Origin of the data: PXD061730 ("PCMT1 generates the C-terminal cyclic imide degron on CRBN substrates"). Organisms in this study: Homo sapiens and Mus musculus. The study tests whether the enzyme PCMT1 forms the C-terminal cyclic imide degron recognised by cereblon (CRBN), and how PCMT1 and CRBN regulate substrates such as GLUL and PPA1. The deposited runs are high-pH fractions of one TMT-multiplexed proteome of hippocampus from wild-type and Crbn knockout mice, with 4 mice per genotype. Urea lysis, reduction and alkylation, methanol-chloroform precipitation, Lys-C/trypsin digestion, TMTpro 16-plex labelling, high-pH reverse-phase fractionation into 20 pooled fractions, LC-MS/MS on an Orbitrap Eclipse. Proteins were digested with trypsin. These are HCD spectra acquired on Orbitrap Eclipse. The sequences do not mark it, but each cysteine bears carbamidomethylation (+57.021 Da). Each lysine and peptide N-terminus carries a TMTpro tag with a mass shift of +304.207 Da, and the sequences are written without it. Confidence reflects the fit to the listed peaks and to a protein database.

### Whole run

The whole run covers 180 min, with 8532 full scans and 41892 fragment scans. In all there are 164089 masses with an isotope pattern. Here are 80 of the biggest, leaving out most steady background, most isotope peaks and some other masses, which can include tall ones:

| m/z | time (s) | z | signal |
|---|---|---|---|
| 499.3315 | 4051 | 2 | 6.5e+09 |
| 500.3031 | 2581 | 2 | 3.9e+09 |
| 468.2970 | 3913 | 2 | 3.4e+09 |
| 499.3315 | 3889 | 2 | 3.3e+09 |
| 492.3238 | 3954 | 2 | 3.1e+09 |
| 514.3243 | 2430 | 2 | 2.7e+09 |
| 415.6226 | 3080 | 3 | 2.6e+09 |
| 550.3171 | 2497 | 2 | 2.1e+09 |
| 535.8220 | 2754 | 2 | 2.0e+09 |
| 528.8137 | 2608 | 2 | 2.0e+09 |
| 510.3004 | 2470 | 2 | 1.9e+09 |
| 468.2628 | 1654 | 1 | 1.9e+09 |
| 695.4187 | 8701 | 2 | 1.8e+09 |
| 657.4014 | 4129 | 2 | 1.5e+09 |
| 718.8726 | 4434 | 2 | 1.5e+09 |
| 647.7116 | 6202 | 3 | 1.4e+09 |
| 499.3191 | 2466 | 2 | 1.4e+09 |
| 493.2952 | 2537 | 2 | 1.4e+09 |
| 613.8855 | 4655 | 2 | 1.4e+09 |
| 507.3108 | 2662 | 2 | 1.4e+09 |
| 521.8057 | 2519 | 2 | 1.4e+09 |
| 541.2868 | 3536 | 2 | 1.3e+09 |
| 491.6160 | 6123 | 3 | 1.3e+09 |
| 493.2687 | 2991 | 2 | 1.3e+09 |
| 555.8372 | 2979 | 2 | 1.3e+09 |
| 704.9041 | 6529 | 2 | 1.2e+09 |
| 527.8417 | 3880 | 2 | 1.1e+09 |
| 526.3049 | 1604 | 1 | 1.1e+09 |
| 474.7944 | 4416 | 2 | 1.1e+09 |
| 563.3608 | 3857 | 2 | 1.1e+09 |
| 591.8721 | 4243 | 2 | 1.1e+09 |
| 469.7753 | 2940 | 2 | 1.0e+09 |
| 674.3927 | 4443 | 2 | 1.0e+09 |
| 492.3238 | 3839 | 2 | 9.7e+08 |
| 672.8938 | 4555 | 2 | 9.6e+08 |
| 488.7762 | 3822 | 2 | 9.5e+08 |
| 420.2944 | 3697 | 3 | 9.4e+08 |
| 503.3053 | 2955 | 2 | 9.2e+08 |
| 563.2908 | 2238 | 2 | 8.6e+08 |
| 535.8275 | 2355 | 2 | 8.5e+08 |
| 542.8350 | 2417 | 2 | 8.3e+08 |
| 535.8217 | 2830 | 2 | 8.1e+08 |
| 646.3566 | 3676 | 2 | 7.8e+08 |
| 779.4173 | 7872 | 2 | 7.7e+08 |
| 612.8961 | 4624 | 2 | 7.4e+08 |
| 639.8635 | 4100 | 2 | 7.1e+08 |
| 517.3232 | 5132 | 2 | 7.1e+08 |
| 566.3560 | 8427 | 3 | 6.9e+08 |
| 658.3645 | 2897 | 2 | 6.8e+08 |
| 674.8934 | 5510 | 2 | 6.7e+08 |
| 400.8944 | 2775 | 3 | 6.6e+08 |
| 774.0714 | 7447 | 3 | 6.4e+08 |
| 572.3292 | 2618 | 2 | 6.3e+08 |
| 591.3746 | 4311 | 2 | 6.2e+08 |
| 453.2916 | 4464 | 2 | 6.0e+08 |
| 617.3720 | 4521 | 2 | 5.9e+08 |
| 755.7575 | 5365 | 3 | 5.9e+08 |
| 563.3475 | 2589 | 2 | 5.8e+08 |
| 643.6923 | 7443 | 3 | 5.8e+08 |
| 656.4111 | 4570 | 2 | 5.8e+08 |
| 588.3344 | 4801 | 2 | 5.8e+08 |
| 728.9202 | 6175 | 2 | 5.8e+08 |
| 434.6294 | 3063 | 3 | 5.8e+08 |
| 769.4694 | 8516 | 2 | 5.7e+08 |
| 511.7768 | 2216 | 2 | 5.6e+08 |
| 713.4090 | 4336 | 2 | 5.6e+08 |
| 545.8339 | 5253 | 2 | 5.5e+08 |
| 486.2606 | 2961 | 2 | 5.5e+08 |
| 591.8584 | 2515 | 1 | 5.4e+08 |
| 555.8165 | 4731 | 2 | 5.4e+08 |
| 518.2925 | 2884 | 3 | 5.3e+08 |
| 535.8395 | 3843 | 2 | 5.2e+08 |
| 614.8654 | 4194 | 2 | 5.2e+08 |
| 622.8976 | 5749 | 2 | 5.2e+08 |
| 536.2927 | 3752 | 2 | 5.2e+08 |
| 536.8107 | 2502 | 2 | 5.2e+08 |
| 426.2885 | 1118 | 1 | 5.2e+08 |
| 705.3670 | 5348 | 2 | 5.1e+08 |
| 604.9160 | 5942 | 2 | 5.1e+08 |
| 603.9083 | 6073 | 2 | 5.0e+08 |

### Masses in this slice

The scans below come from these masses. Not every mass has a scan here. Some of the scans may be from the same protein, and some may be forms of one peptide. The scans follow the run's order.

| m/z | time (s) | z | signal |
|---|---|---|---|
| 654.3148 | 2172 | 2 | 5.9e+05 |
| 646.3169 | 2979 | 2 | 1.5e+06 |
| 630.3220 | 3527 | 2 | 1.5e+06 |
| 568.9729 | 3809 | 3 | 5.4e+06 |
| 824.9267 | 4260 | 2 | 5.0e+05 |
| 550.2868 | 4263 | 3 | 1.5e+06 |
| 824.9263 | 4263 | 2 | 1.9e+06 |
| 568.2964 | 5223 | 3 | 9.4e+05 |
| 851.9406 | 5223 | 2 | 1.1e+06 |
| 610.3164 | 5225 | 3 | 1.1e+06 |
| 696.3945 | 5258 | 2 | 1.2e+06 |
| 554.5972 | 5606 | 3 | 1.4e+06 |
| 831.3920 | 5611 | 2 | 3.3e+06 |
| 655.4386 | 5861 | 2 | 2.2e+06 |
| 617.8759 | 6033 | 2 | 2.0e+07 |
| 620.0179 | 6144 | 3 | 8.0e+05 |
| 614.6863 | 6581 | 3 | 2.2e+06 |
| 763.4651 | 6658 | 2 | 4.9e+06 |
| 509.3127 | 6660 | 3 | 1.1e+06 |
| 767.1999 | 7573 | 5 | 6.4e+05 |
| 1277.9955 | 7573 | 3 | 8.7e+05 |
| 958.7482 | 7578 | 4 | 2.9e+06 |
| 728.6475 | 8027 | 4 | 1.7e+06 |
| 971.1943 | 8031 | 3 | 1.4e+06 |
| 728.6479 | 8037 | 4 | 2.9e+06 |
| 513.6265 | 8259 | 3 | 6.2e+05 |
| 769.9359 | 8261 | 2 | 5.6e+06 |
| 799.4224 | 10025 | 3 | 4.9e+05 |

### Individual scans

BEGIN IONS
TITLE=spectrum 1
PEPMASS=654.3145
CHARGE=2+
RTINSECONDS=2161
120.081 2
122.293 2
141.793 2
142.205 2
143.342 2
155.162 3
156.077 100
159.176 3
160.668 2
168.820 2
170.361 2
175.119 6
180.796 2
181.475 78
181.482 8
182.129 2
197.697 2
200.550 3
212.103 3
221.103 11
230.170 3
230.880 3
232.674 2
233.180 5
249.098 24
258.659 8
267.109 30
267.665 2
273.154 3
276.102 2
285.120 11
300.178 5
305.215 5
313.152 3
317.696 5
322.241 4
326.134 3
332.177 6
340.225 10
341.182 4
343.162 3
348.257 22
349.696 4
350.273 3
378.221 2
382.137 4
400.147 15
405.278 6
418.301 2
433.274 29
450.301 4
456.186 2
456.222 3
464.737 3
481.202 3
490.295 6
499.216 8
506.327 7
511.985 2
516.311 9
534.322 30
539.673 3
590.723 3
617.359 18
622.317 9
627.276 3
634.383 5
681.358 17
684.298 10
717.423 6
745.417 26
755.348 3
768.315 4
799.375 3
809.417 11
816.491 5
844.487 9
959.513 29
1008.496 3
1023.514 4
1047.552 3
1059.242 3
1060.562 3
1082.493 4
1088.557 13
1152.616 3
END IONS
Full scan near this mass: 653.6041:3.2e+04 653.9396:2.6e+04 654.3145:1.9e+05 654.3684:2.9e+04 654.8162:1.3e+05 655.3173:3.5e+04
Likeliest peptide: QTM[+15.9949]QVDEH
Confidence in the match: 99%
Not ruled out: none found
Fragment ions: y1 (156.077) | y2 (285.120) | y3 (400.147) | y4 (499.216) | y5 (627.276) | b1 (433.274) | b2 (534.322) | b3 (681.358) | b4 (809.417) | b6 (1023.514) | y2-H2O (267.109) | y3-H2O (382.137) | y4-H2O (481.202) | b2-H2O (516.311) | b3-CH4SO (617.359) | b4-CH4SO (745.417) | b5-CH4SO (844.487) | b6-CH4SO (959.513) | b7-CH4SO (1088.557) | a1 (405.278) | a2 (506.327) | p-CH4SO^2+ (622.317) | internal QVD (343.162) | intact tag (305.215)

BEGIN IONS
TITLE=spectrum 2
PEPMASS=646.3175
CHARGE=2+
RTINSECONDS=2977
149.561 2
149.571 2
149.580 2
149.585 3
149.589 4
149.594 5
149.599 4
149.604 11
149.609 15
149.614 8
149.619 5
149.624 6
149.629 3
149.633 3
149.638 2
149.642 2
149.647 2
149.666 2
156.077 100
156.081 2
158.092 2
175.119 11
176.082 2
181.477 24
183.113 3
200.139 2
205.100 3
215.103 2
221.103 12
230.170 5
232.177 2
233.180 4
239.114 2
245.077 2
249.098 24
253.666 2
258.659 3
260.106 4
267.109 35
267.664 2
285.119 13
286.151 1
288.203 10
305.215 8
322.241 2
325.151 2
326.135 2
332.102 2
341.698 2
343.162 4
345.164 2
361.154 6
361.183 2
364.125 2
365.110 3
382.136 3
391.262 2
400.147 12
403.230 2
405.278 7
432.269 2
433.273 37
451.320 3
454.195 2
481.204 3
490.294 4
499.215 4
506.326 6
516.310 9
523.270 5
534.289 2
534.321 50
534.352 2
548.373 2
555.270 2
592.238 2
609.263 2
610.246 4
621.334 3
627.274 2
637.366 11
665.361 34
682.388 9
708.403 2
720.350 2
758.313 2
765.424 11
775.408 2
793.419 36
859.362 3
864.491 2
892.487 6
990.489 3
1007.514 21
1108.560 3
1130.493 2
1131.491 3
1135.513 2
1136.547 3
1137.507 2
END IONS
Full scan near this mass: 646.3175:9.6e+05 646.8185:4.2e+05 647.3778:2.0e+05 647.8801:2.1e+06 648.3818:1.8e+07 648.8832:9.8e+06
Relative to scan 1, the neutral mass is about 15.99 Da lighter. Recurring here: that scan's b1, b2, y1, y2, y3, y4 and y5. Shifted by that mass: that scan's b3 to 665.361, b4 to 793.419, b6 to 1007.514.
Likeliest peptide: QTMQVDEH
Confidence in the match: 99%
Not ruled out: none found
Fragment ions: y1 (156.077) | y2 (285.119) | y3 (400.147) | y4 (499.215) | y5 (627.274) | y6 (758.313) | y7 (859.362) | b1 (433.273) | b2 (534.321) | b3 (665.361) | b4 (793.419) | b5 (892.487) | b6 (1007.514) | b7 (1136.547) | y2-H2O (267.109) | y3-H2O (382.136) | y4-H2O (481.204) | y5-H2O (609.263) | y5-NH3 (610.246) | b2-H2O (516.310) | b4-H2O (775.408) | b6-NH3 (990.489) | a1 (405.278) | a2 (506.326) | a3 (637.366) | a4 (765.424) | a5 (864.491) | a7 (1108.560) | internal VD (215.103) | internal DE (245.077) | internal MQ (260.106) | internal QVD (343.162) | internal TMQ (361.154) | intact tag (305.215)

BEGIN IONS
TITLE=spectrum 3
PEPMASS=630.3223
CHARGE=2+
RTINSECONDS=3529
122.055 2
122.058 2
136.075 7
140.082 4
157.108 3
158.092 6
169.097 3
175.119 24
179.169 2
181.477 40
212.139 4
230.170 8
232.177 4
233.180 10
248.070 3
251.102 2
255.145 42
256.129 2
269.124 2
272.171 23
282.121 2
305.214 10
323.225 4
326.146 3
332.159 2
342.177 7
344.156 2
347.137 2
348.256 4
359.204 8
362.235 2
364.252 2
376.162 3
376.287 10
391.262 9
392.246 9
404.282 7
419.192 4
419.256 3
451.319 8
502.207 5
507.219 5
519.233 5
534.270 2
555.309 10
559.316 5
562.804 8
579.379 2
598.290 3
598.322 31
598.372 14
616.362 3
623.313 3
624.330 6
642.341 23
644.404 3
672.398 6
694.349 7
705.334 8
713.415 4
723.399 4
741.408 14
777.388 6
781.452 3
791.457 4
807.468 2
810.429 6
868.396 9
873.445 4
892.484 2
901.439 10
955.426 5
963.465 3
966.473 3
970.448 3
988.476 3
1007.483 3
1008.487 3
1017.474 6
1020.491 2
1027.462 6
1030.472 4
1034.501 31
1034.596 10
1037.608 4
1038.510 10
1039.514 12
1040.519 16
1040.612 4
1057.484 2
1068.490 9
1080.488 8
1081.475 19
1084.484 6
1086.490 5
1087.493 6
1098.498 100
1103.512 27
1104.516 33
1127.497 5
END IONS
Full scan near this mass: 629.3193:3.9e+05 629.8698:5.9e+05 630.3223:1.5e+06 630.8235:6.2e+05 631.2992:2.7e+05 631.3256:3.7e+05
Likeliest peptide: SYSVCSPR
Confidence in the match: 99%
Not ruled out: none found
Fragment ions: y1 (175.119) | y2 (272.171) | y3 (359.204) | y4 (519.233) | y6 (705.334) | y7 (868.396) | b1 (392.246) | b2 (555.309) | b3 (642.341) | b4 (741.408) | b5 (901.439) | b6 (988.476) | y1-H2O (157.108) | y1-NH3 (158.092) | y2-NH3 (255.145) | y3-NH3 (342.177) | y4-NH3 (502.207) | b3-H2O (624.330) | b4-H2O (723.399) | a1 (364.252) | a4 (713.415) | a5 (873.445) | internal SVC (347.137) | imm. Y (136.075) | intact tag (305.214)

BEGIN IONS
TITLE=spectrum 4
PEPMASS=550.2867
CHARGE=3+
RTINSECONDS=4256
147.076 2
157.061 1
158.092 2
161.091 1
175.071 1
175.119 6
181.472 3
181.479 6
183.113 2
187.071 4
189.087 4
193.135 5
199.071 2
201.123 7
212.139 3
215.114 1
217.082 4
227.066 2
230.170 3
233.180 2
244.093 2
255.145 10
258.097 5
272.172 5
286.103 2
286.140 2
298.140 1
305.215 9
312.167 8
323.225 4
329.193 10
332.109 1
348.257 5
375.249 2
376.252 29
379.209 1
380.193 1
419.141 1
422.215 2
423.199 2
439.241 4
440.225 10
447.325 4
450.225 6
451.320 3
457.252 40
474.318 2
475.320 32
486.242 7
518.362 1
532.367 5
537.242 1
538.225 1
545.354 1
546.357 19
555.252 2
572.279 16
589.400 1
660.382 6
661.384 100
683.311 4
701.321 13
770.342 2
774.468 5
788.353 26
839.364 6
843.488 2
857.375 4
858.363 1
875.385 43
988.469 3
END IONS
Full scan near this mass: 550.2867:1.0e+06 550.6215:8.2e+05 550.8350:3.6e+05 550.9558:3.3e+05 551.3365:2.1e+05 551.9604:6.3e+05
Likeliest peptide: AVADISSEDQGPR
Confidence in the match: 99%
Not ruled out: none found
Fragment ions: y1 (175.119) | y2 (272.172) | y3 (329.193) | y4 (457.252) | y5 (572.279) | y6 (701.321) | y7 (788.353) | y8 (875.385) | y9 (988.469) | b1 (376.252) | b2 (475.320) | b3 (546.357) | b4 (661.384) | b5 (774.468) | y1-NH3 (158.092) | y2-NH3 (255.145) | y3-NH3 (312.167) | y4-H2O (439.241) | y4-NH3 (440.225) | y5-NH3 (555.252) | y6-H2O (683.311) | y7-H2O (770.342) | y8-H2O (857.375) | y8-NH3 (858.363) | b6-H2O (843.488) | a1 (348.257) | a2 (447.325) | a3 (518.362) | internal SS-CO (147.076) | internal SS-H2O (157.061) | internal SS (175.071) | internal IS-H2O (183.113) | internal AD (187.071) | internal SE-CO (189.087) | internal SE-H2O (199.071) | internal IS (201.123) | internal SE (217.082) | internal DQ (244.093) | internal VAD (286.140) | internal SED (332.109) | internal SSED (419.141) | intact tag (305.215)

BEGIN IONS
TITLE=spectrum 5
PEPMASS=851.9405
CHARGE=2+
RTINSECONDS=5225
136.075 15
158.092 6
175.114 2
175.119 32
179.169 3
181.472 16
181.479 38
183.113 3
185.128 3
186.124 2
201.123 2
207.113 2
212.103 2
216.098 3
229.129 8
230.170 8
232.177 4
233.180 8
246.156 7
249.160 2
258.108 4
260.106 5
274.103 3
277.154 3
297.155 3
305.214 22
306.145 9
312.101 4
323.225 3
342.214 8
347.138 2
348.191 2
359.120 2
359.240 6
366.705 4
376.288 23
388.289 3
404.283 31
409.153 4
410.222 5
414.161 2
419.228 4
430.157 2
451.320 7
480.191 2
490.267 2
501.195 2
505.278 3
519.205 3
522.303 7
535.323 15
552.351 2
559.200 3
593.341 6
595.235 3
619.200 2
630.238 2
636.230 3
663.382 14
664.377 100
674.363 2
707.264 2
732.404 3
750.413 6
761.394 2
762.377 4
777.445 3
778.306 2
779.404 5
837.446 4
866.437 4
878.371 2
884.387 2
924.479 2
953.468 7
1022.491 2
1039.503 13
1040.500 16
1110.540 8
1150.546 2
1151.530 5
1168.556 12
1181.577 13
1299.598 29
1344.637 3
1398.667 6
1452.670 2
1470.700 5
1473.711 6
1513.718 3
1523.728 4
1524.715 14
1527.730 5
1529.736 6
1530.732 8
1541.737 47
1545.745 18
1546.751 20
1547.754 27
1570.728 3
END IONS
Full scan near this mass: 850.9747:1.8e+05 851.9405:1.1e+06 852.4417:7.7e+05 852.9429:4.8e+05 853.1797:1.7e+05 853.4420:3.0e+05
Likeliest peptide: VMQSSSDAAYLAR
Confidence in the match: 99%
Not ruled out: none found
Fragment ions: y1 (175.119) | y2 (246.156) | y3 (359.240) | y4 (522.303) | y5 (593.341) | y6 (664.377) | y7 (779.404) | y8 (866.437) | y9 (953.468) | y10 (1040.500) | y11 (1168.556) | y12 (1299.598) | b1 (404.283) | b2 (535.323) | b3 (663.382) | b4 (750.413) | b5 (837.446) | b6 (924.479) | b7 (1039.503) | b8 (1110.540) | b9 (1181.577) | b10 (1344.637) | y1-NH3 (158.092) | y2-NH3 (229.129) | y3-NH3 (342.214) | y4-NH3 (505.278) | y7-H2O (761.394) | y7-NH3 (762.377) | y11-H2O (1150.546) | y11-NH3 (1151.530) | b4-H2O (732.404) | a1 (376.288) | internal LA (185.128) | internal QS (216.098) | internal YL-CO (249.160) | internal DAA (258.108) | internal MQ (260.106) | internal SDA (274.103) | internal YL (277.154) | internal AAY (306.145) | internal MQS (347.138) | internal AYL (348.191) | internal AAYL (419.228) | imm. Y (136.075) | intact tag (305.214)

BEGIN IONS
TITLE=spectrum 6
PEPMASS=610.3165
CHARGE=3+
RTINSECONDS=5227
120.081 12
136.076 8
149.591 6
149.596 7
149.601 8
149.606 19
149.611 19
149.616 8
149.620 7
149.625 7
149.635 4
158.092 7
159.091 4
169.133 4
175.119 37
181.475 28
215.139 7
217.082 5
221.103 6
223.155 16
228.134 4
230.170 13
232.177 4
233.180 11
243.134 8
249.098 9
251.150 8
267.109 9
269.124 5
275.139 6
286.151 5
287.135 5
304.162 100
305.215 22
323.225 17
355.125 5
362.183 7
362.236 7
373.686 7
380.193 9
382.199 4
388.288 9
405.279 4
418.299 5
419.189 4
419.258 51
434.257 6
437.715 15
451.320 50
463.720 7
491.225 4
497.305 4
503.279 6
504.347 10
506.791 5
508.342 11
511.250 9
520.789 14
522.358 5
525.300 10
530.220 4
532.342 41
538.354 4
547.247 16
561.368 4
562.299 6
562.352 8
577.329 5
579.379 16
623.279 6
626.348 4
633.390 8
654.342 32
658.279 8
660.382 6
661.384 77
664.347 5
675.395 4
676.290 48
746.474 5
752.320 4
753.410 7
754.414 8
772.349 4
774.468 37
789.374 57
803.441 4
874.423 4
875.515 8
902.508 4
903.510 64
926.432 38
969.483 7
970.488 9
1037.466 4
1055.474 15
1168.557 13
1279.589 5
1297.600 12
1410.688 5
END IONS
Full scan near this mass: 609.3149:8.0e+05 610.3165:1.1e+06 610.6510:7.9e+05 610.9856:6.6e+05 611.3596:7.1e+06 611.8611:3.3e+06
Likeliest peptide: NIELEHIEQDER
Confidence in the match: 99%
Not ruled out: none found
Fragment ions: y1 (175.119) | y2 (304.162) | y3 (419.189) | y4 (547.247) | y5 (676.290) | y6 (789.374) | y7 (926.432) | y7^2+ (463.720) | y8 (1055.474) | y9 (1168.557) | y10 (1297.600) | y11 (1410.688) | b1 (419.258) | b2 (532.342) | b3 (661.384) | b4 (774.468) | b5 (903.510) | b6^2+ (520.789) | b7^2+ (577.329) | y1-NH3 (158.092) | y2-H2O (286.151) | y2-NH3 (287.135) | y4-NH3 (530.220) | y5-H2O (658.279) | y6-NH3 (772.349) | y8-H2O (1037.466) | y10-H2O (1279.589) | a2 (504.347) | a3 (633.390) | a4 (746.474) | a5 (875.515) | internal IE-CO (215.139) | internal HI-CO (223.155) | internal IE (243.134) | internal EH-H2O (249.098) | internal HI (251.150) | internal EH (267.109) | internal LEH-H2O (362.183) | internal LEH (380.193) | intact tag (305.215)

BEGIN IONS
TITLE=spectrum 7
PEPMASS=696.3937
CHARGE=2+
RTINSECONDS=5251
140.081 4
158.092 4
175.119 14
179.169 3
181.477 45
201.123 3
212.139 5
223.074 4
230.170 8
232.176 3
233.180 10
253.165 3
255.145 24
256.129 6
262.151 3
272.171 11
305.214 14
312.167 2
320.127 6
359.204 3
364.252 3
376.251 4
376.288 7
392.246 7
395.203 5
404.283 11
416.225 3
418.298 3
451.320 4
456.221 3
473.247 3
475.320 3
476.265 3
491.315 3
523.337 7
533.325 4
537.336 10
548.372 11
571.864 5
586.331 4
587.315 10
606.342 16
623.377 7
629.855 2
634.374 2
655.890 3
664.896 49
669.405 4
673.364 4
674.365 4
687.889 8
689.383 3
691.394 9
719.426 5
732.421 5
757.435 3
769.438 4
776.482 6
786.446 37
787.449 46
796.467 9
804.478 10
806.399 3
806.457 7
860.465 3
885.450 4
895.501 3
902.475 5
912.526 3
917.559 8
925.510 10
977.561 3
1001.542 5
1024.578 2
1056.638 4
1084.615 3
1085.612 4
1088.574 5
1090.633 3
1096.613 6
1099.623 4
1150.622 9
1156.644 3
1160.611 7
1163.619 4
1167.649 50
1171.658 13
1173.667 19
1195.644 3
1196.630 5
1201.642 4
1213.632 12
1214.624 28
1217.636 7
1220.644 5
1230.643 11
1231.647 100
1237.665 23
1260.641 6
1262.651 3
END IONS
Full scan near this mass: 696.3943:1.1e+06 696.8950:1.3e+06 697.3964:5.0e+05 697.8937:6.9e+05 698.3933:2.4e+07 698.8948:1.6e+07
Likeliest peptide: SVDISLGGSPR
Confidence in the match: 99%
Not ruled out: none found
Fragment ions: y1 (175.119) | y2 (272.171) | y3 (359.204) | y4 (416.225) | y5 (473.247) | y6 (586.331) | y7 (673.364) | y8 (786.446) | b1 (392.246) | b2 (491.315) | b3 (606.342) | b4 (719.426) | b5 (806.457) | y1-NH3 (158.092) | y2-NH3 (255.145) | y5-NH3 (456.221) | a1 (364.252) | intact tag (305.214)

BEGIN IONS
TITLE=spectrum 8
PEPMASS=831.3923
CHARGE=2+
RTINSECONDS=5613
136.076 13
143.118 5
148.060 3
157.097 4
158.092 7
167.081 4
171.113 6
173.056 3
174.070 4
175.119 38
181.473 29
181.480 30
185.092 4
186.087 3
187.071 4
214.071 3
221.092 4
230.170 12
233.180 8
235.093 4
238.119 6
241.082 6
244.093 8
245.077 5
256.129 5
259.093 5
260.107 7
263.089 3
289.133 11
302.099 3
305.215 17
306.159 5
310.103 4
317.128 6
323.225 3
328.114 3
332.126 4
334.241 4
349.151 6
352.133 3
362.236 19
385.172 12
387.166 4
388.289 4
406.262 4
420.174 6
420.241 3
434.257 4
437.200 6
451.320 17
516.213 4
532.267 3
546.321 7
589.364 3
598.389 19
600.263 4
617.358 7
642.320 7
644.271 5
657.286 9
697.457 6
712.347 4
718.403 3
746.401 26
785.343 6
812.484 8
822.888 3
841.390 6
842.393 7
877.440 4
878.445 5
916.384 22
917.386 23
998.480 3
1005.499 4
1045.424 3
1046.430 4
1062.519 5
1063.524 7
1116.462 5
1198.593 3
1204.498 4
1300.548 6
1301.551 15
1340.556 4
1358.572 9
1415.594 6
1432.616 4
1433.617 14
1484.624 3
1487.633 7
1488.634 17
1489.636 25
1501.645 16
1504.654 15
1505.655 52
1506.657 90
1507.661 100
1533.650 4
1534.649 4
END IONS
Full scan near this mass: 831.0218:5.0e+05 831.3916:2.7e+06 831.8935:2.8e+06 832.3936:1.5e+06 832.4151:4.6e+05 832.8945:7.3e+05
Likeliest peptide: GPSAEMQGYMMR
Confidence in the match: 99%
Not ruled out: none found
Fragment ions: y1 (175.119) | y2 (306.159) | y3 (437.200) | y4 (600.263) | y5 (657.286) | y6 (785.343) | y7 (916.384) | y8 (1045.424) | y9 (1116.462) | y11 (1300.548) | b1 (362.236) | b3 (546.321) | b4 (617.358) | b5 (746.401) | b6 (877.440) | b7 (1005.499) | b8 (1062.519) | y1-NH3 (158.092) | y2-NH3 (289.133) | y3-NH3 (420.174) | a1 (334.241) | a4 (589.364) | a5 (718.403) | internal PSA-H2O (238.119) | internal PSA (256.129) | internal MQG (317.128) | internal AEM (332.126) | internal QGY (349.151) | internal GYM (352.133) | internal PSAE (385.172) | internal PSAEM (516.213) | internal PSAEMQ (644.271) | imm. Y (136.076) | intact tag (305.215) | b6 isotope (878.445) | y7 isotope (917.386) | y8 isotope (1046.430)

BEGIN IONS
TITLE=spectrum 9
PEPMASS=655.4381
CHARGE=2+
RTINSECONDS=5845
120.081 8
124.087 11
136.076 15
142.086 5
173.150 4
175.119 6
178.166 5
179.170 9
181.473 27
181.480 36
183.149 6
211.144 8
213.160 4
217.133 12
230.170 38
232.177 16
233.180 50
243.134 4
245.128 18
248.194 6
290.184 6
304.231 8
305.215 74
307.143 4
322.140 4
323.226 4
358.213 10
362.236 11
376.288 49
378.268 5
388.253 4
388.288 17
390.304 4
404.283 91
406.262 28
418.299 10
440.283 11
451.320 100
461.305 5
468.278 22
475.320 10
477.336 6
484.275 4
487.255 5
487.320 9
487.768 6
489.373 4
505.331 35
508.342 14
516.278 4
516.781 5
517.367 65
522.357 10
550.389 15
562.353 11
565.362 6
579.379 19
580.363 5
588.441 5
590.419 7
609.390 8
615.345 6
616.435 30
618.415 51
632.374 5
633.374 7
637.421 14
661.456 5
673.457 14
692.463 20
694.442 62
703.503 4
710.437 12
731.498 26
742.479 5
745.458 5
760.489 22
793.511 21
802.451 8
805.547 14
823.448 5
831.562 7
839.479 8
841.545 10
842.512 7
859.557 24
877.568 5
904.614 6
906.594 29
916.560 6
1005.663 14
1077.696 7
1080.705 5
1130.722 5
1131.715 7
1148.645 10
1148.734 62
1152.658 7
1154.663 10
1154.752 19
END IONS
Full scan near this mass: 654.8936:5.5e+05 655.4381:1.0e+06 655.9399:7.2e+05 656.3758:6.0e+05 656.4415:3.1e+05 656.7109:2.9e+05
Likeliest peptide: VLVGSVK
Confidence in the match: 90%
Not ruled out: VIVGSVK [5%]
Leucine and isoleucine cannot be told apart here.
Fragment ions (best match): y1 (451.320) | y2 (550.389) | y3 (637.421) | y4 (694.442) | y5 (793.511) | y6 (906.594) | b1 (404.283) | b2 (517.367) | b3 (616.435) | b4 (673.457) | b5 (760.489) | b6 (859.557) | y5-H2O^2+ (388.253) | b5-H2O (742.479) | b6-H2O (841.545) | a1 (376.288) | a2 (489.373) | a3 (588.441) | a6 (831.562) | intact tag (305.215)

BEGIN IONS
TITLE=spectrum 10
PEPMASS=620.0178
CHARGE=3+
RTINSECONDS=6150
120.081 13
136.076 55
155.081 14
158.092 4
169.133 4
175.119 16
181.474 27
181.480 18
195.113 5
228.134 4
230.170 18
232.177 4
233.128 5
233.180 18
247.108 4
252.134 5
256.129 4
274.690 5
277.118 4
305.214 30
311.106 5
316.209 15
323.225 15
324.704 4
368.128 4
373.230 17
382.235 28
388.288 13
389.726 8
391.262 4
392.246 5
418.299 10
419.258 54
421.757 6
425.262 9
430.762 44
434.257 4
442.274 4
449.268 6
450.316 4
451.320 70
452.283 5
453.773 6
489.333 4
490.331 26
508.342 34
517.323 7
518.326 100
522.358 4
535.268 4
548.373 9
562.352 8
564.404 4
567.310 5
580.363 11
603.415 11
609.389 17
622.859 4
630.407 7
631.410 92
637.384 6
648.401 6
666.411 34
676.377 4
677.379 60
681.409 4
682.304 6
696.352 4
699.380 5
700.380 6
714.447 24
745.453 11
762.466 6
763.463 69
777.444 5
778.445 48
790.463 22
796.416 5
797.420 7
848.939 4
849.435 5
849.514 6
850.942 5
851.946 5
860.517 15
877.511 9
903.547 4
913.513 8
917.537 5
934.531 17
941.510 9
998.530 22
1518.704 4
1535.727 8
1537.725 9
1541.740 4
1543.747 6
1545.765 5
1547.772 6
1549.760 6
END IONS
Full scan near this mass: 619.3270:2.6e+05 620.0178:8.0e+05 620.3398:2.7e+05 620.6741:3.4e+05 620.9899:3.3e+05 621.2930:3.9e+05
Likeliest peptide: NVLM[+15.9949]YGPPGTGK
Confidence in the match: 99%
Not ruled out: none found
Fragment ions: y1 (451.320) | y2 (508.342) | y3 (609.389) | y4 (666.411) | y5 (763.463) | y5^2+ (382.235) | y6 (860.517) | y6^2+ (430.762) | y7 (917.537) | b1 (419.258) | b2 (518.326) | b3 (631.410) | b4 (778.445) | b5 (941.510) | b6 (998.530) | y4-H2O (648.401) | y4-H2O^2+ (324.704) | y5-H2O (745.453) | y5-H2O^2+ (373.230) | y6-H2O^2+ (421.757) | b4-CH4SO (714.447) | b5-CH4SO (877.511) | b6-CH4SO (934.531) | a1 (391.262) | a2 (490.331) | a3 (603.415) | a5 (913.513) | internal GP (155.081) | internal PP (195.113) | internal GPP (252.134) | internal PGT (256.129) | internal M[+15.9949]Y (311.106) | internal M[+15.9949]YG (368.128) | imm. Y (136.076) | intact tag (305.214)

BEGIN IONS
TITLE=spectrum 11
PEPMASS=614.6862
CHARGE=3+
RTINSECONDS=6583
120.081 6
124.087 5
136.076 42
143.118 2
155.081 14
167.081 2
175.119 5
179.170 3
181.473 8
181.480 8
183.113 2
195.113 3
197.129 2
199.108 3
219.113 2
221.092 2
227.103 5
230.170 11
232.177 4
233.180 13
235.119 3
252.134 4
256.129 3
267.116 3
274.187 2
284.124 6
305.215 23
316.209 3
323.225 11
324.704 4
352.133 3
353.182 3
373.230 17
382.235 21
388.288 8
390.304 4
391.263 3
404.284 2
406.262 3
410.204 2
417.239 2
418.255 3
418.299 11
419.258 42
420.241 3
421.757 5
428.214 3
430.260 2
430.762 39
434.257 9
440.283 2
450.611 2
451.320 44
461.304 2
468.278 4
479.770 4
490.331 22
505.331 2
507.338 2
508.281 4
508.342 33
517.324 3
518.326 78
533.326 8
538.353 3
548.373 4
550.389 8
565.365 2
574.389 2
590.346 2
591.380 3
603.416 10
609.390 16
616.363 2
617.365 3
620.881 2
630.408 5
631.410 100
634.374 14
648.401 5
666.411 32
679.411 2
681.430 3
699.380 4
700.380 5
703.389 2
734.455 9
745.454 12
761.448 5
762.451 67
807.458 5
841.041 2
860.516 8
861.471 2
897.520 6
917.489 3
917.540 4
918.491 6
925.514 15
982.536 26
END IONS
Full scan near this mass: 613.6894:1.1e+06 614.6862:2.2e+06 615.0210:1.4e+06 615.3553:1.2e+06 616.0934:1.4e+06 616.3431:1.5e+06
Compared with scan 10, this peptide measures about 15.99 Da lighter. Shared peaks include that scan's y1, y2, y3, y4, y5^2+, y6, y6^2+ and y7. Moved by the same mass: that scan's b4 to 762.451, b5 to 925.514, b6 to 982.536.
Likeliest peptide: NVLMYGPPGTGK
Confidence in the match: 99%
Not ruled out: none found
Fragment ions: y1 (451.320) | y2 (508.342) | y3 (609.390) | y4 (666.411) | y5^2+ (382.235) | y6 (860.516) | y6^2+ (430.762) | y7 (917.540) | b1 (419.258) | b2 (518.326) | b3 (631.410) | b4 (762.451) | b5 (925.514) | b6 (982.536) | y3-H2O (591.380) | y4-H2O (648.401) | y4-H2O^2+ (324.704) | y5-H2O (745.454) | y5-H2O^2+ (373.230) | y6-H2O^2+ (421.757) | y11-H2O^2+ (703.389) | a1 (391.263) | a2 (490.331) | a3 (603.416) | a4 (734.455) | a5 (897.520) | internal GP (155.081) | internal PP (195.113) | internal YG (221.092) | internal GPP (252.134) | internal PGT (256.129) | internal MYG (352.133) | internal PPGT (353.182) | internal PPGTG (410.204) | imm. Y (136.076) | intact tag (305.215)

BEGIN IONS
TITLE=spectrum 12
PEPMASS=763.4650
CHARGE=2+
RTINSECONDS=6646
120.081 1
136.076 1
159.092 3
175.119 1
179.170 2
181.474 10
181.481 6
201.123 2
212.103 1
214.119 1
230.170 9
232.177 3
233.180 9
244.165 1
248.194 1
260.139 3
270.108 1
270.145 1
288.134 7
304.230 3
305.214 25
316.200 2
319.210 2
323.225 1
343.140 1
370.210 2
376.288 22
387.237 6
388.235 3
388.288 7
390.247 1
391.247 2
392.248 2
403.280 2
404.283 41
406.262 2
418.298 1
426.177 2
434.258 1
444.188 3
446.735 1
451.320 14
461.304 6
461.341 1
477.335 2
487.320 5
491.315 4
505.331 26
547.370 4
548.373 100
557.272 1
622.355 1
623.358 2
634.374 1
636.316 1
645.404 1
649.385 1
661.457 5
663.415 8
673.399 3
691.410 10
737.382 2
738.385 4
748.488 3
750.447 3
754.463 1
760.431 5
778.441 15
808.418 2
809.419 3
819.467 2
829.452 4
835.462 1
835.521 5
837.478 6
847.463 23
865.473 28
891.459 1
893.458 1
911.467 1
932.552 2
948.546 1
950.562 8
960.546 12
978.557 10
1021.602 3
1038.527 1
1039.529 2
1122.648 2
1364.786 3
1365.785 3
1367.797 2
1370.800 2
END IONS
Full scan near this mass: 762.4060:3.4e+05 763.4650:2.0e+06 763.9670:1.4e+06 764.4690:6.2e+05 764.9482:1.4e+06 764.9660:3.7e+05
Likeliest peptide: VTWSSIPK
Confidence in the match: 99%
Not ruled out: none found
Fragment ions: y1 (451.320) | y2 (548.373) | y3 (661.457) | y4 (748.488) | y5 (835.521) | y6 (1021.602) | y7 (1122.648) | b1 (404.283) | b2 (505.331) | b3 (691.410) | b4 (778.441) | b5 (865.473) | b6 (978.557) | b2-H2O (487.320) | b3-H2O (673.399) | b4-H2O (760.431) | b5-H2O (847.463) | b6-H2O (960.546) | a1 (376.288) | a2 (477.335) | a3 (663.415) | a4 (750.447) | a5 (837.478) | a6 (950.562) | p-H2O^2+ (754.463) | internal SI (201.123) | internal TW-CO (260.139) | internal TW (288.134) | imm. W (159.092) | intact tag (305.214)

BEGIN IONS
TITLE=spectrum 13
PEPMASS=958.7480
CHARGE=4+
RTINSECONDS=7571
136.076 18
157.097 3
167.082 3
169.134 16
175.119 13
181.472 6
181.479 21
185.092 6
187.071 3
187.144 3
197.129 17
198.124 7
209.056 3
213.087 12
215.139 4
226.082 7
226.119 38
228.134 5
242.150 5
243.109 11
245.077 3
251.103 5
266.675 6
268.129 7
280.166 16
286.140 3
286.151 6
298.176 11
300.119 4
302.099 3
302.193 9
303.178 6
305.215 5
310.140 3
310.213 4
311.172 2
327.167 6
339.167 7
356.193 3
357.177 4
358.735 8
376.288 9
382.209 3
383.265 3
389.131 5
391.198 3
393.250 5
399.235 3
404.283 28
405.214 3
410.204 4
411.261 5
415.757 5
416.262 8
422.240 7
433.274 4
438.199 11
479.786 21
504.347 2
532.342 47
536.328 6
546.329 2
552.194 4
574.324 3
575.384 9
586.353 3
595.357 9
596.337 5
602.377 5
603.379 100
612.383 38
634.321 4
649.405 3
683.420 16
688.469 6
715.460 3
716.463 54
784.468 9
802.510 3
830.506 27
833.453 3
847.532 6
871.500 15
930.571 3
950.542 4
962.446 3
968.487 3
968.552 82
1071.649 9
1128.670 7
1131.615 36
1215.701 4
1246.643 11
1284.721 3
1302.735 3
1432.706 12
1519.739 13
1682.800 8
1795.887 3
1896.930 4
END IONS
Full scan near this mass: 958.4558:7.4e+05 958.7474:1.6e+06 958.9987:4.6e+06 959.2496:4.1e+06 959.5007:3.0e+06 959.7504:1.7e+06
Likeliest peptide: VQAINQLGSSPDPQPVTLYSGEDYPSTAPVIQR
Confidence in the match: 99%
Not ruled out: none found
Fragment ions: y1 (175.119) | y2 (303.178) | y3 (416.262) | y5 (612.383) | y6 (683.420) | y7 (784.468) | y8 (871.500) | y9 (968.552) | y10 (1131.615) | y11 (1246.643) | y13 (1432.706) | y14 (1519.739) | y15 (1682.800) | y16 (1795.887) | y17 (1896.930) | b1 (404.283) | b2 (532.342) | b3 (603.379) | b4 (716.463) | b5 (830.506) | b7 (1071.649) | b8 (1128.670) | b9 (1215.701) | b10 (1302.735) | y2-NH3 (286.151) | y3-NH3 (399.235) | y5-NH3 (595.357) | y9-H2O (950.542) | b3-NH3 (586.353) | b10-H2O (1284.721) | a1 (376.288) | a2 (504.347) | a3 (575.384) | a4 (688.469) | a5 (802.510) | internal SP-CO (157.097) | internal SP-H2O (167.082) | internal PV-CO (169.134) | internal SP (185.092) | internal GE (187.071) | internal TL-CO (187.144) | internal PV (197.129) | internal PQ-CO (198.124) | internal PD (213.087) | internal TL (215.139) | internal PQ (226.119) | internal IN (228.134) | internal QL (242.150) | internal NQ (243.109) | internal ED (245.077) | internal YS (251.103) | internal PST-H2O (268.129) | internal PVT-H2O (280.166) | internal PST (286.140) | internal PVT (298.176) | internal SPD (300.119) | internal GED (302.099) | internal PDP (310.140) | internal PVI (310.213) | internal INQ (356.193) | internal PSTA (357.177) | internal SGED (389.131) | internal PVTL (411.261) | internal PQPV (422.240) | internal PDPQ (438.199) | internal PVTLY (574.324) | internal PDPQPV (634.321) | imm. Y (136.076) | intact tag (305.215)

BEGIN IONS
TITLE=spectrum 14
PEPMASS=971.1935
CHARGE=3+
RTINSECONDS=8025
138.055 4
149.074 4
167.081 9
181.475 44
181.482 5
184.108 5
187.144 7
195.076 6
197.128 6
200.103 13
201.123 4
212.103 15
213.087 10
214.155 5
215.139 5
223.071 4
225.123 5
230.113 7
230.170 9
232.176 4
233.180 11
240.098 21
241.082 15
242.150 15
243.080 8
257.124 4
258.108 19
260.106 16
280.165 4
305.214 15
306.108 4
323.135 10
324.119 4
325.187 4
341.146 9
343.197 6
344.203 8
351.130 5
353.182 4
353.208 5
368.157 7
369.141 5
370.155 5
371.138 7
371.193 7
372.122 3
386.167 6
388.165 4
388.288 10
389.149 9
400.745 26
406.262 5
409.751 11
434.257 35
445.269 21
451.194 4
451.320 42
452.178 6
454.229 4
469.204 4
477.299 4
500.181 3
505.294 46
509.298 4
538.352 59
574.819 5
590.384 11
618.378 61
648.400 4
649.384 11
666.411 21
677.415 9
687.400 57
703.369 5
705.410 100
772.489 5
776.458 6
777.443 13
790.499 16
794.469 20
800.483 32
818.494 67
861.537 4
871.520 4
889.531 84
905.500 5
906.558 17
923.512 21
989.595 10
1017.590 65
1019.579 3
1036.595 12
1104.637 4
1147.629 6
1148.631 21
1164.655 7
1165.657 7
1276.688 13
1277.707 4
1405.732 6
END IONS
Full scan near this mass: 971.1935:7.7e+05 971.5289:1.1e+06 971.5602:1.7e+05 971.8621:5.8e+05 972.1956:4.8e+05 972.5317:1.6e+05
Likeliest peptide: EALSLAQMQEQTLQLEQQSK
Confidence in the match: 99%
Not ruled out: none found
Fragment ions: y1 (451.320) | y2 (538.352) | y3 (666.411) | y4 (794.469) | y5 (923.512) | y6 (1036.595) | y7 (1164.655) | b1 (434.257) | b2 (505.294) | b3 (618.378) | b4 (705.410) | b5 (818.494) | b6 (889.531) | b7 (1017.590) | b8 (1148.631) | b9 (1276.688) | b10 (1405.732) | y3-H2O (648.400) | y3-NH3 (649.384) | y4-H2O (776.458) | y4-NH3 (777.443) | y5-H2O (905.500) | y6-NH3 (1019.579) | y7-NH3 (1147.629) | b4-H2O (687.400) | b5-H2O (800.483) | b6-H2O (871.520) | a1 (406.262) | a2 (477.299) | a3 (590.384) | a4 (677.415) | a5 (790.499) | a6 (861.537) | a7 (989.595) | internal TL-CO (187.144) | internal TL-H2O (197.128) | internal AQ (200.103) | internal LS (201.123) | internal QT-H2O (212.103) | internal LQ-CO (214.155) | internal TL (215.139) | internal QT (230.113) | internal QE-H2O (240.098) | internal LQ (242.150) | internal QQ (257.124) | internal QE (258.108) | internal QM (260.106) | internal QTL-H2O (325.187) | internal QTL (343.197) | internal QLE-H2O (353.182) | internal QEQ-H2O (368.157) | internal MQE-H2O (371.138) | internal QLE (371.193) | internal QEQ (386.167) | internal QMQ (388.165) | internal MQE (389.149) | intact tag (305.214) | y7 isotope (1165.657)

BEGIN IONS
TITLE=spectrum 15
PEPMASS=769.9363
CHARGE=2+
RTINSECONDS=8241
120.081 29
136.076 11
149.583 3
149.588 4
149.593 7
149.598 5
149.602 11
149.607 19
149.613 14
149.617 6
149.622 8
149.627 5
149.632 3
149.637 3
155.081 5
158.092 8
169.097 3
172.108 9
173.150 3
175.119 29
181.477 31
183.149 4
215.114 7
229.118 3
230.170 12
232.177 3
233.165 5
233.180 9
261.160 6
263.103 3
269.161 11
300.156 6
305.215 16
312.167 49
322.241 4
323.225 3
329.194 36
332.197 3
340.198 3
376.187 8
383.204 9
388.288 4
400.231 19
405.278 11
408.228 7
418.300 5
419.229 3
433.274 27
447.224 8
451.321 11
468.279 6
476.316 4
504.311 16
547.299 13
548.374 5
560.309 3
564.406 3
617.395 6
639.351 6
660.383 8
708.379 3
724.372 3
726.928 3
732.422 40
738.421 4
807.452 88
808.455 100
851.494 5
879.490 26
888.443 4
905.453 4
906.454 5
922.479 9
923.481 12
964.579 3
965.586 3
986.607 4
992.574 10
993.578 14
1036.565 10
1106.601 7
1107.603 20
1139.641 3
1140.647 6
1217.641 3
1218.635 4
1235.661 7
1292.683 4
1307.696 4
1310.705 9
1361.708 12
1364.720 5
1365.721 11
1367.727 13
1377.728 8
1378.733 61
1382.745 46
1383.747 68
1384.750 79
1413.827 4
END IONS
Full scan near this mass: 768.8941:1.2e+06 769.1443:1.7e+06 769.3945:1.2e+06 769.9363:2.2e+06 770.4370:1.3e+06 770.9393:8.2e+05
Likeliest peptide: QALDFIFAPGR
Confidence in the match: 99%
Not ruled out: none found
Fragment ions: y1 (175.119) | y3 (329.194) | y4 (400.231) | y5 (547.299) | y6 (660.383) | y7 (807.452) | y8 (922.479) | y10 (1106.601) | b1 (433.274) | b2 (504.311) | b3 (617.395) | b4 (732.422) | b5 (879.490) | b6 (992.574) | b7 (1139.641) | y1-NH3 (158.092) | y2-NH3 (215.114) | y3-NH3 (312.167) | y4-NH3 (383.204) | y8-NH3 (905.453) | a1 (405.278) | a2 (476.316) | a5 (851.494) | a6 (964.579) | internal ALD (300.156) | internal IFA (332.197) | internal LDF (376.187) | internal FIF (408.228) | internal ALDF (447.224) | imm. F (120.081) | intact tag (305.215) | a6 isotope (965.586)

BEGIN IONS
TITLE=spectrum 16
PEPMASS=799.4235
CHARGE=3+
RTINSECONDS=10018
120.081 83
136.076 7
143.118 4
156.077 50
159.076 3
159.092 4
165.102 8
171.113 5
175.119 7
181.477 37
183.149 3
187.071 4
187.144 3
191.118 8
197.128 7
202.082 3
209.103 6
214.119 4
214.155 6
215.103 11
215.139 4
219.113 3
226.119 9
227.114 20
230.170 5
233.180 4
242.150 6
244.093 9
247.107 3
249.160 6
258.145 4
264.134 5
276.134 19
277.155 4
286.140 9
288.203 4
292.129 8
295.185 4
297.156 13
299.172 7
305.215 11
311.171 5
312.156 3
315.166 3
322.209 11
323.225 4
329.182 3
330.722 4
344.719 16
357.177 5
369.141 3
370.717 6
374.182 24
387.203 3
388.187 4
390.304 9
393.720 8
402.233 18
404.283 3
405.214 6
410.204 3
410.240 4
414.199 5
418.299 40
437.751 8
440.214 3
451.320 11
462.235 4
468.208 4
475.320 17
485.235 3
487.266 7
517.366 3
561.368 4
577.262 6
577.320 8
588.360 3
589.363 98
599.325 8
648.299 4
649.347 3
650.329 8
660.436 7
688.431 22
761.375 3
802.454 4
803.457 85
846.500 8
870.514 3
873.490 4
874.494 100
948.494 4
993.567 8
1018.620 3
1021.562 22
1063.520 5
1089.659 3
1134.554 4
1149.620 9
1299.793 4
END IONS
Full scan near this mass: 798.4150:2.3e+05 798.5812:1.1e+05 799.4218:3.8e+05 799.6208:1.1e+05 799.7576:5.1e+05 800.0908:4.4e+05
Likeliest peptide: LGNVDAFQLADGLQYIFAH
Confidence in the match: 99%
Not ruled out: none found
Fragment ions: y1 (156.077) | y2 (227.114) | y3 (374.182) | y4 (487.266) | y5 (650.329) | y8 (948.494) | y9 (1063.520) | y10 (1134.554) | b1 (418.299) | b2 (475.320) | b3 (589.363) | b4 (688.431) | b5 (803.457) | b6 (874.494) | b7 (1021.562) | b8 (1149.620) | y2-H2O (209.103) | a1 (390.304) | a3 (561.368) | a4 (660.436) | a6 (846.500) | a7 (993.567) | internal GL-CO (143.118) | internal DA-CO (159.076) | internal GL (171.113) | internal DA (187.071) | internal AF-CO (191.118) | internal NV (214.119) | internal QL-CO (214.155) | internal VD (215.103) | internal AF (219.113) | internal QL (242.150) | internal ADG (244.093) | internal YI-CO (249.160) | internal QY-CO (264.134) | internal FQ (276.134) | internal YI (277.155) | internal VDA (286.140) | internal QY (292.129) | internal GLQ (299.172) | internal LADG (357.177) | internal LQY (405.214) | internal DGLQ (414.199) | internal GLQY (462.235) | imm. F (120.081) | imm. Y (136.076) | intact tag (305.215)

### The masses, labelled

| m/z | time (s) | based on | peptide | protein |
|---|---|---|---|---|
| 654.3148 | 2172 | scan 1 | QTM[+15.9949]QVDEH | Acaa2 |
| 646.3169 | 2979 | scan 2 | QTMQVDEH | Acaa2 |
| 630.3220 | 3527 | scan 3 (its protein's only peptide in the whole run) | SYSVCSPR | Ints6 (rests on one peptide) |
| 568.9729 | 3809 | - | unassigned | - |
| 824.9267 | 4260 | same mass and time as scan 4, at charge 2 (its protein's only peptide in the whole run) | AVADISSEDQGPR | Zhx3 (rests on one peptide) |
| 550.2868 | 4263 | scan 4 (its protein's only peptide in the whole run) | AVADISSEDQGPR | Zhx3 (rests on one peptide) |
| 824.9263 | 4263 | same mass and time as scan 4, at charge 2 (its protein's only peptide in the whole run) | AVADISSEDQGPR | Zhx3 (rests on one peptide) |
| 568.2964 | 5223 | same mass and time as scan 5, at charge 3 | VMQSSSDAAYLAR | Acaa2 |
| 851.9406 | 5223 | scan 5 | VMQSSSDAAYLAR | Acaa2 |
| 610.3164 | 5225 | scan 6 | NIELEHIEQDER | Chl1 |
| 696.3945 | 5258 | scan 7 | SVDISLGGSPR | Plekha7 |
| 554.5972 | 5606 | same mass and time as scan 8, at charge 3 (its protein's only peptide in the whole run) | GPSAEMQGYMMR | Syngap1 (rests on one peptide) |
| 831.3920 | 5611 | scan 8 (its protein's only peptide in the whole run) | GPSAEMQGYMMR | Syngap1 (rests on one peptide) |
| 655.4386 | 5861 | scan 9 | VLVGSVK | Plekha7 (or a close relative) |
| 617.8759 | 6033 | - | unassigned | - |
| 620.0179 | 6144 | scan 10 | NVLM[+15.9949]YGPPGTGK | Atad3a |
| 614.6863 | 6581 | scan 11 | NVLMYGPPGTGK | Atad3a |
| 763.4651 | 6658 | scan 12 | VTWSSIPK | Chl1 |
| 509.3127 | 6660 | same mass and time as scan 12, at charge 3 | VTWSSIPK | Chl1 |
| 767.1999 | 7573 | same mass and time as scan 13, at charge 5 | VQAINQLGSSPDPQPVTLYSGEDYPSTAPVIQR | Chl1 |
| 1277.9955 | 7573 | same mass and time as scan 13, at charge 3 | VQAINQLGSSPDPQPVTLYSGEDYPSTAPVIQR | Chl1 |
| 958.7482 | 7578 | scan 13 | VQAINQLGSSPDPQPVTLYSGEDYPSTAPVIQR | Chl1 |
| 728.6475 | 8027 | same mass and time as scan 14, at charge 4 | EALSLAQMQEQTLQLEQQSK | Atad3a |
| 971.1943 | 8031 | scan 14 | EALSLAQMQEQTLQLEQQSK | Atad3a |
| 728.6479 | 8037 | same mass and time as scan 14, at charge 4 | EALSLAQMQEQTLQLEQQSK | Atad3a |
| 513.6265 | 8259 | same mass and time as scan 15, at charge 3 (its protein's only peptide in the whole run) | QALDFIFAPGR | Asphd2 (rests on one peptide) |
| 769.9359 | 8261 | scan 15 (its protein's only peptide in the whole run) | QALDFIFAPGR | Asphd2 (rests on one peptide) |
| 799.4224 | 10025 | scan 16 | LGNVDAFQLADGLQYIFAH | Prpf8 |

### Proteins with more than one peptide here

- Scans 1, 2 and 5: 2 peptides of 3-ketoacyl-CoA thiolase, mitochondrial (Acaa2, Q8BWT1). These scans cover residues 59-71 and 215-222 of its 397 residues.
- Scans 6, 12 and 13: 3 peptides of Neural cell adhesion molecule L1-like protein (Chl1, P70232). These scans cover residues 168-179, 785-817 and 828-835 of its 1209 residues.
- Scans 7 and 9: 2 peptides of Pleckstrin homology domain-containing family A member 7 (Plekha7, Q3UIL6). These scans cover residues 601-611 and 828-834 of its 1118 residues. 1 of the peptides could also come from a close relative.
- Scans 10, 11 and 14: 2 peptides of ATPase family AAA domain-containing protein 3A (Atad3a, Q925I1). These scans cover residues 72-91 and 346-357 of its 591 residues.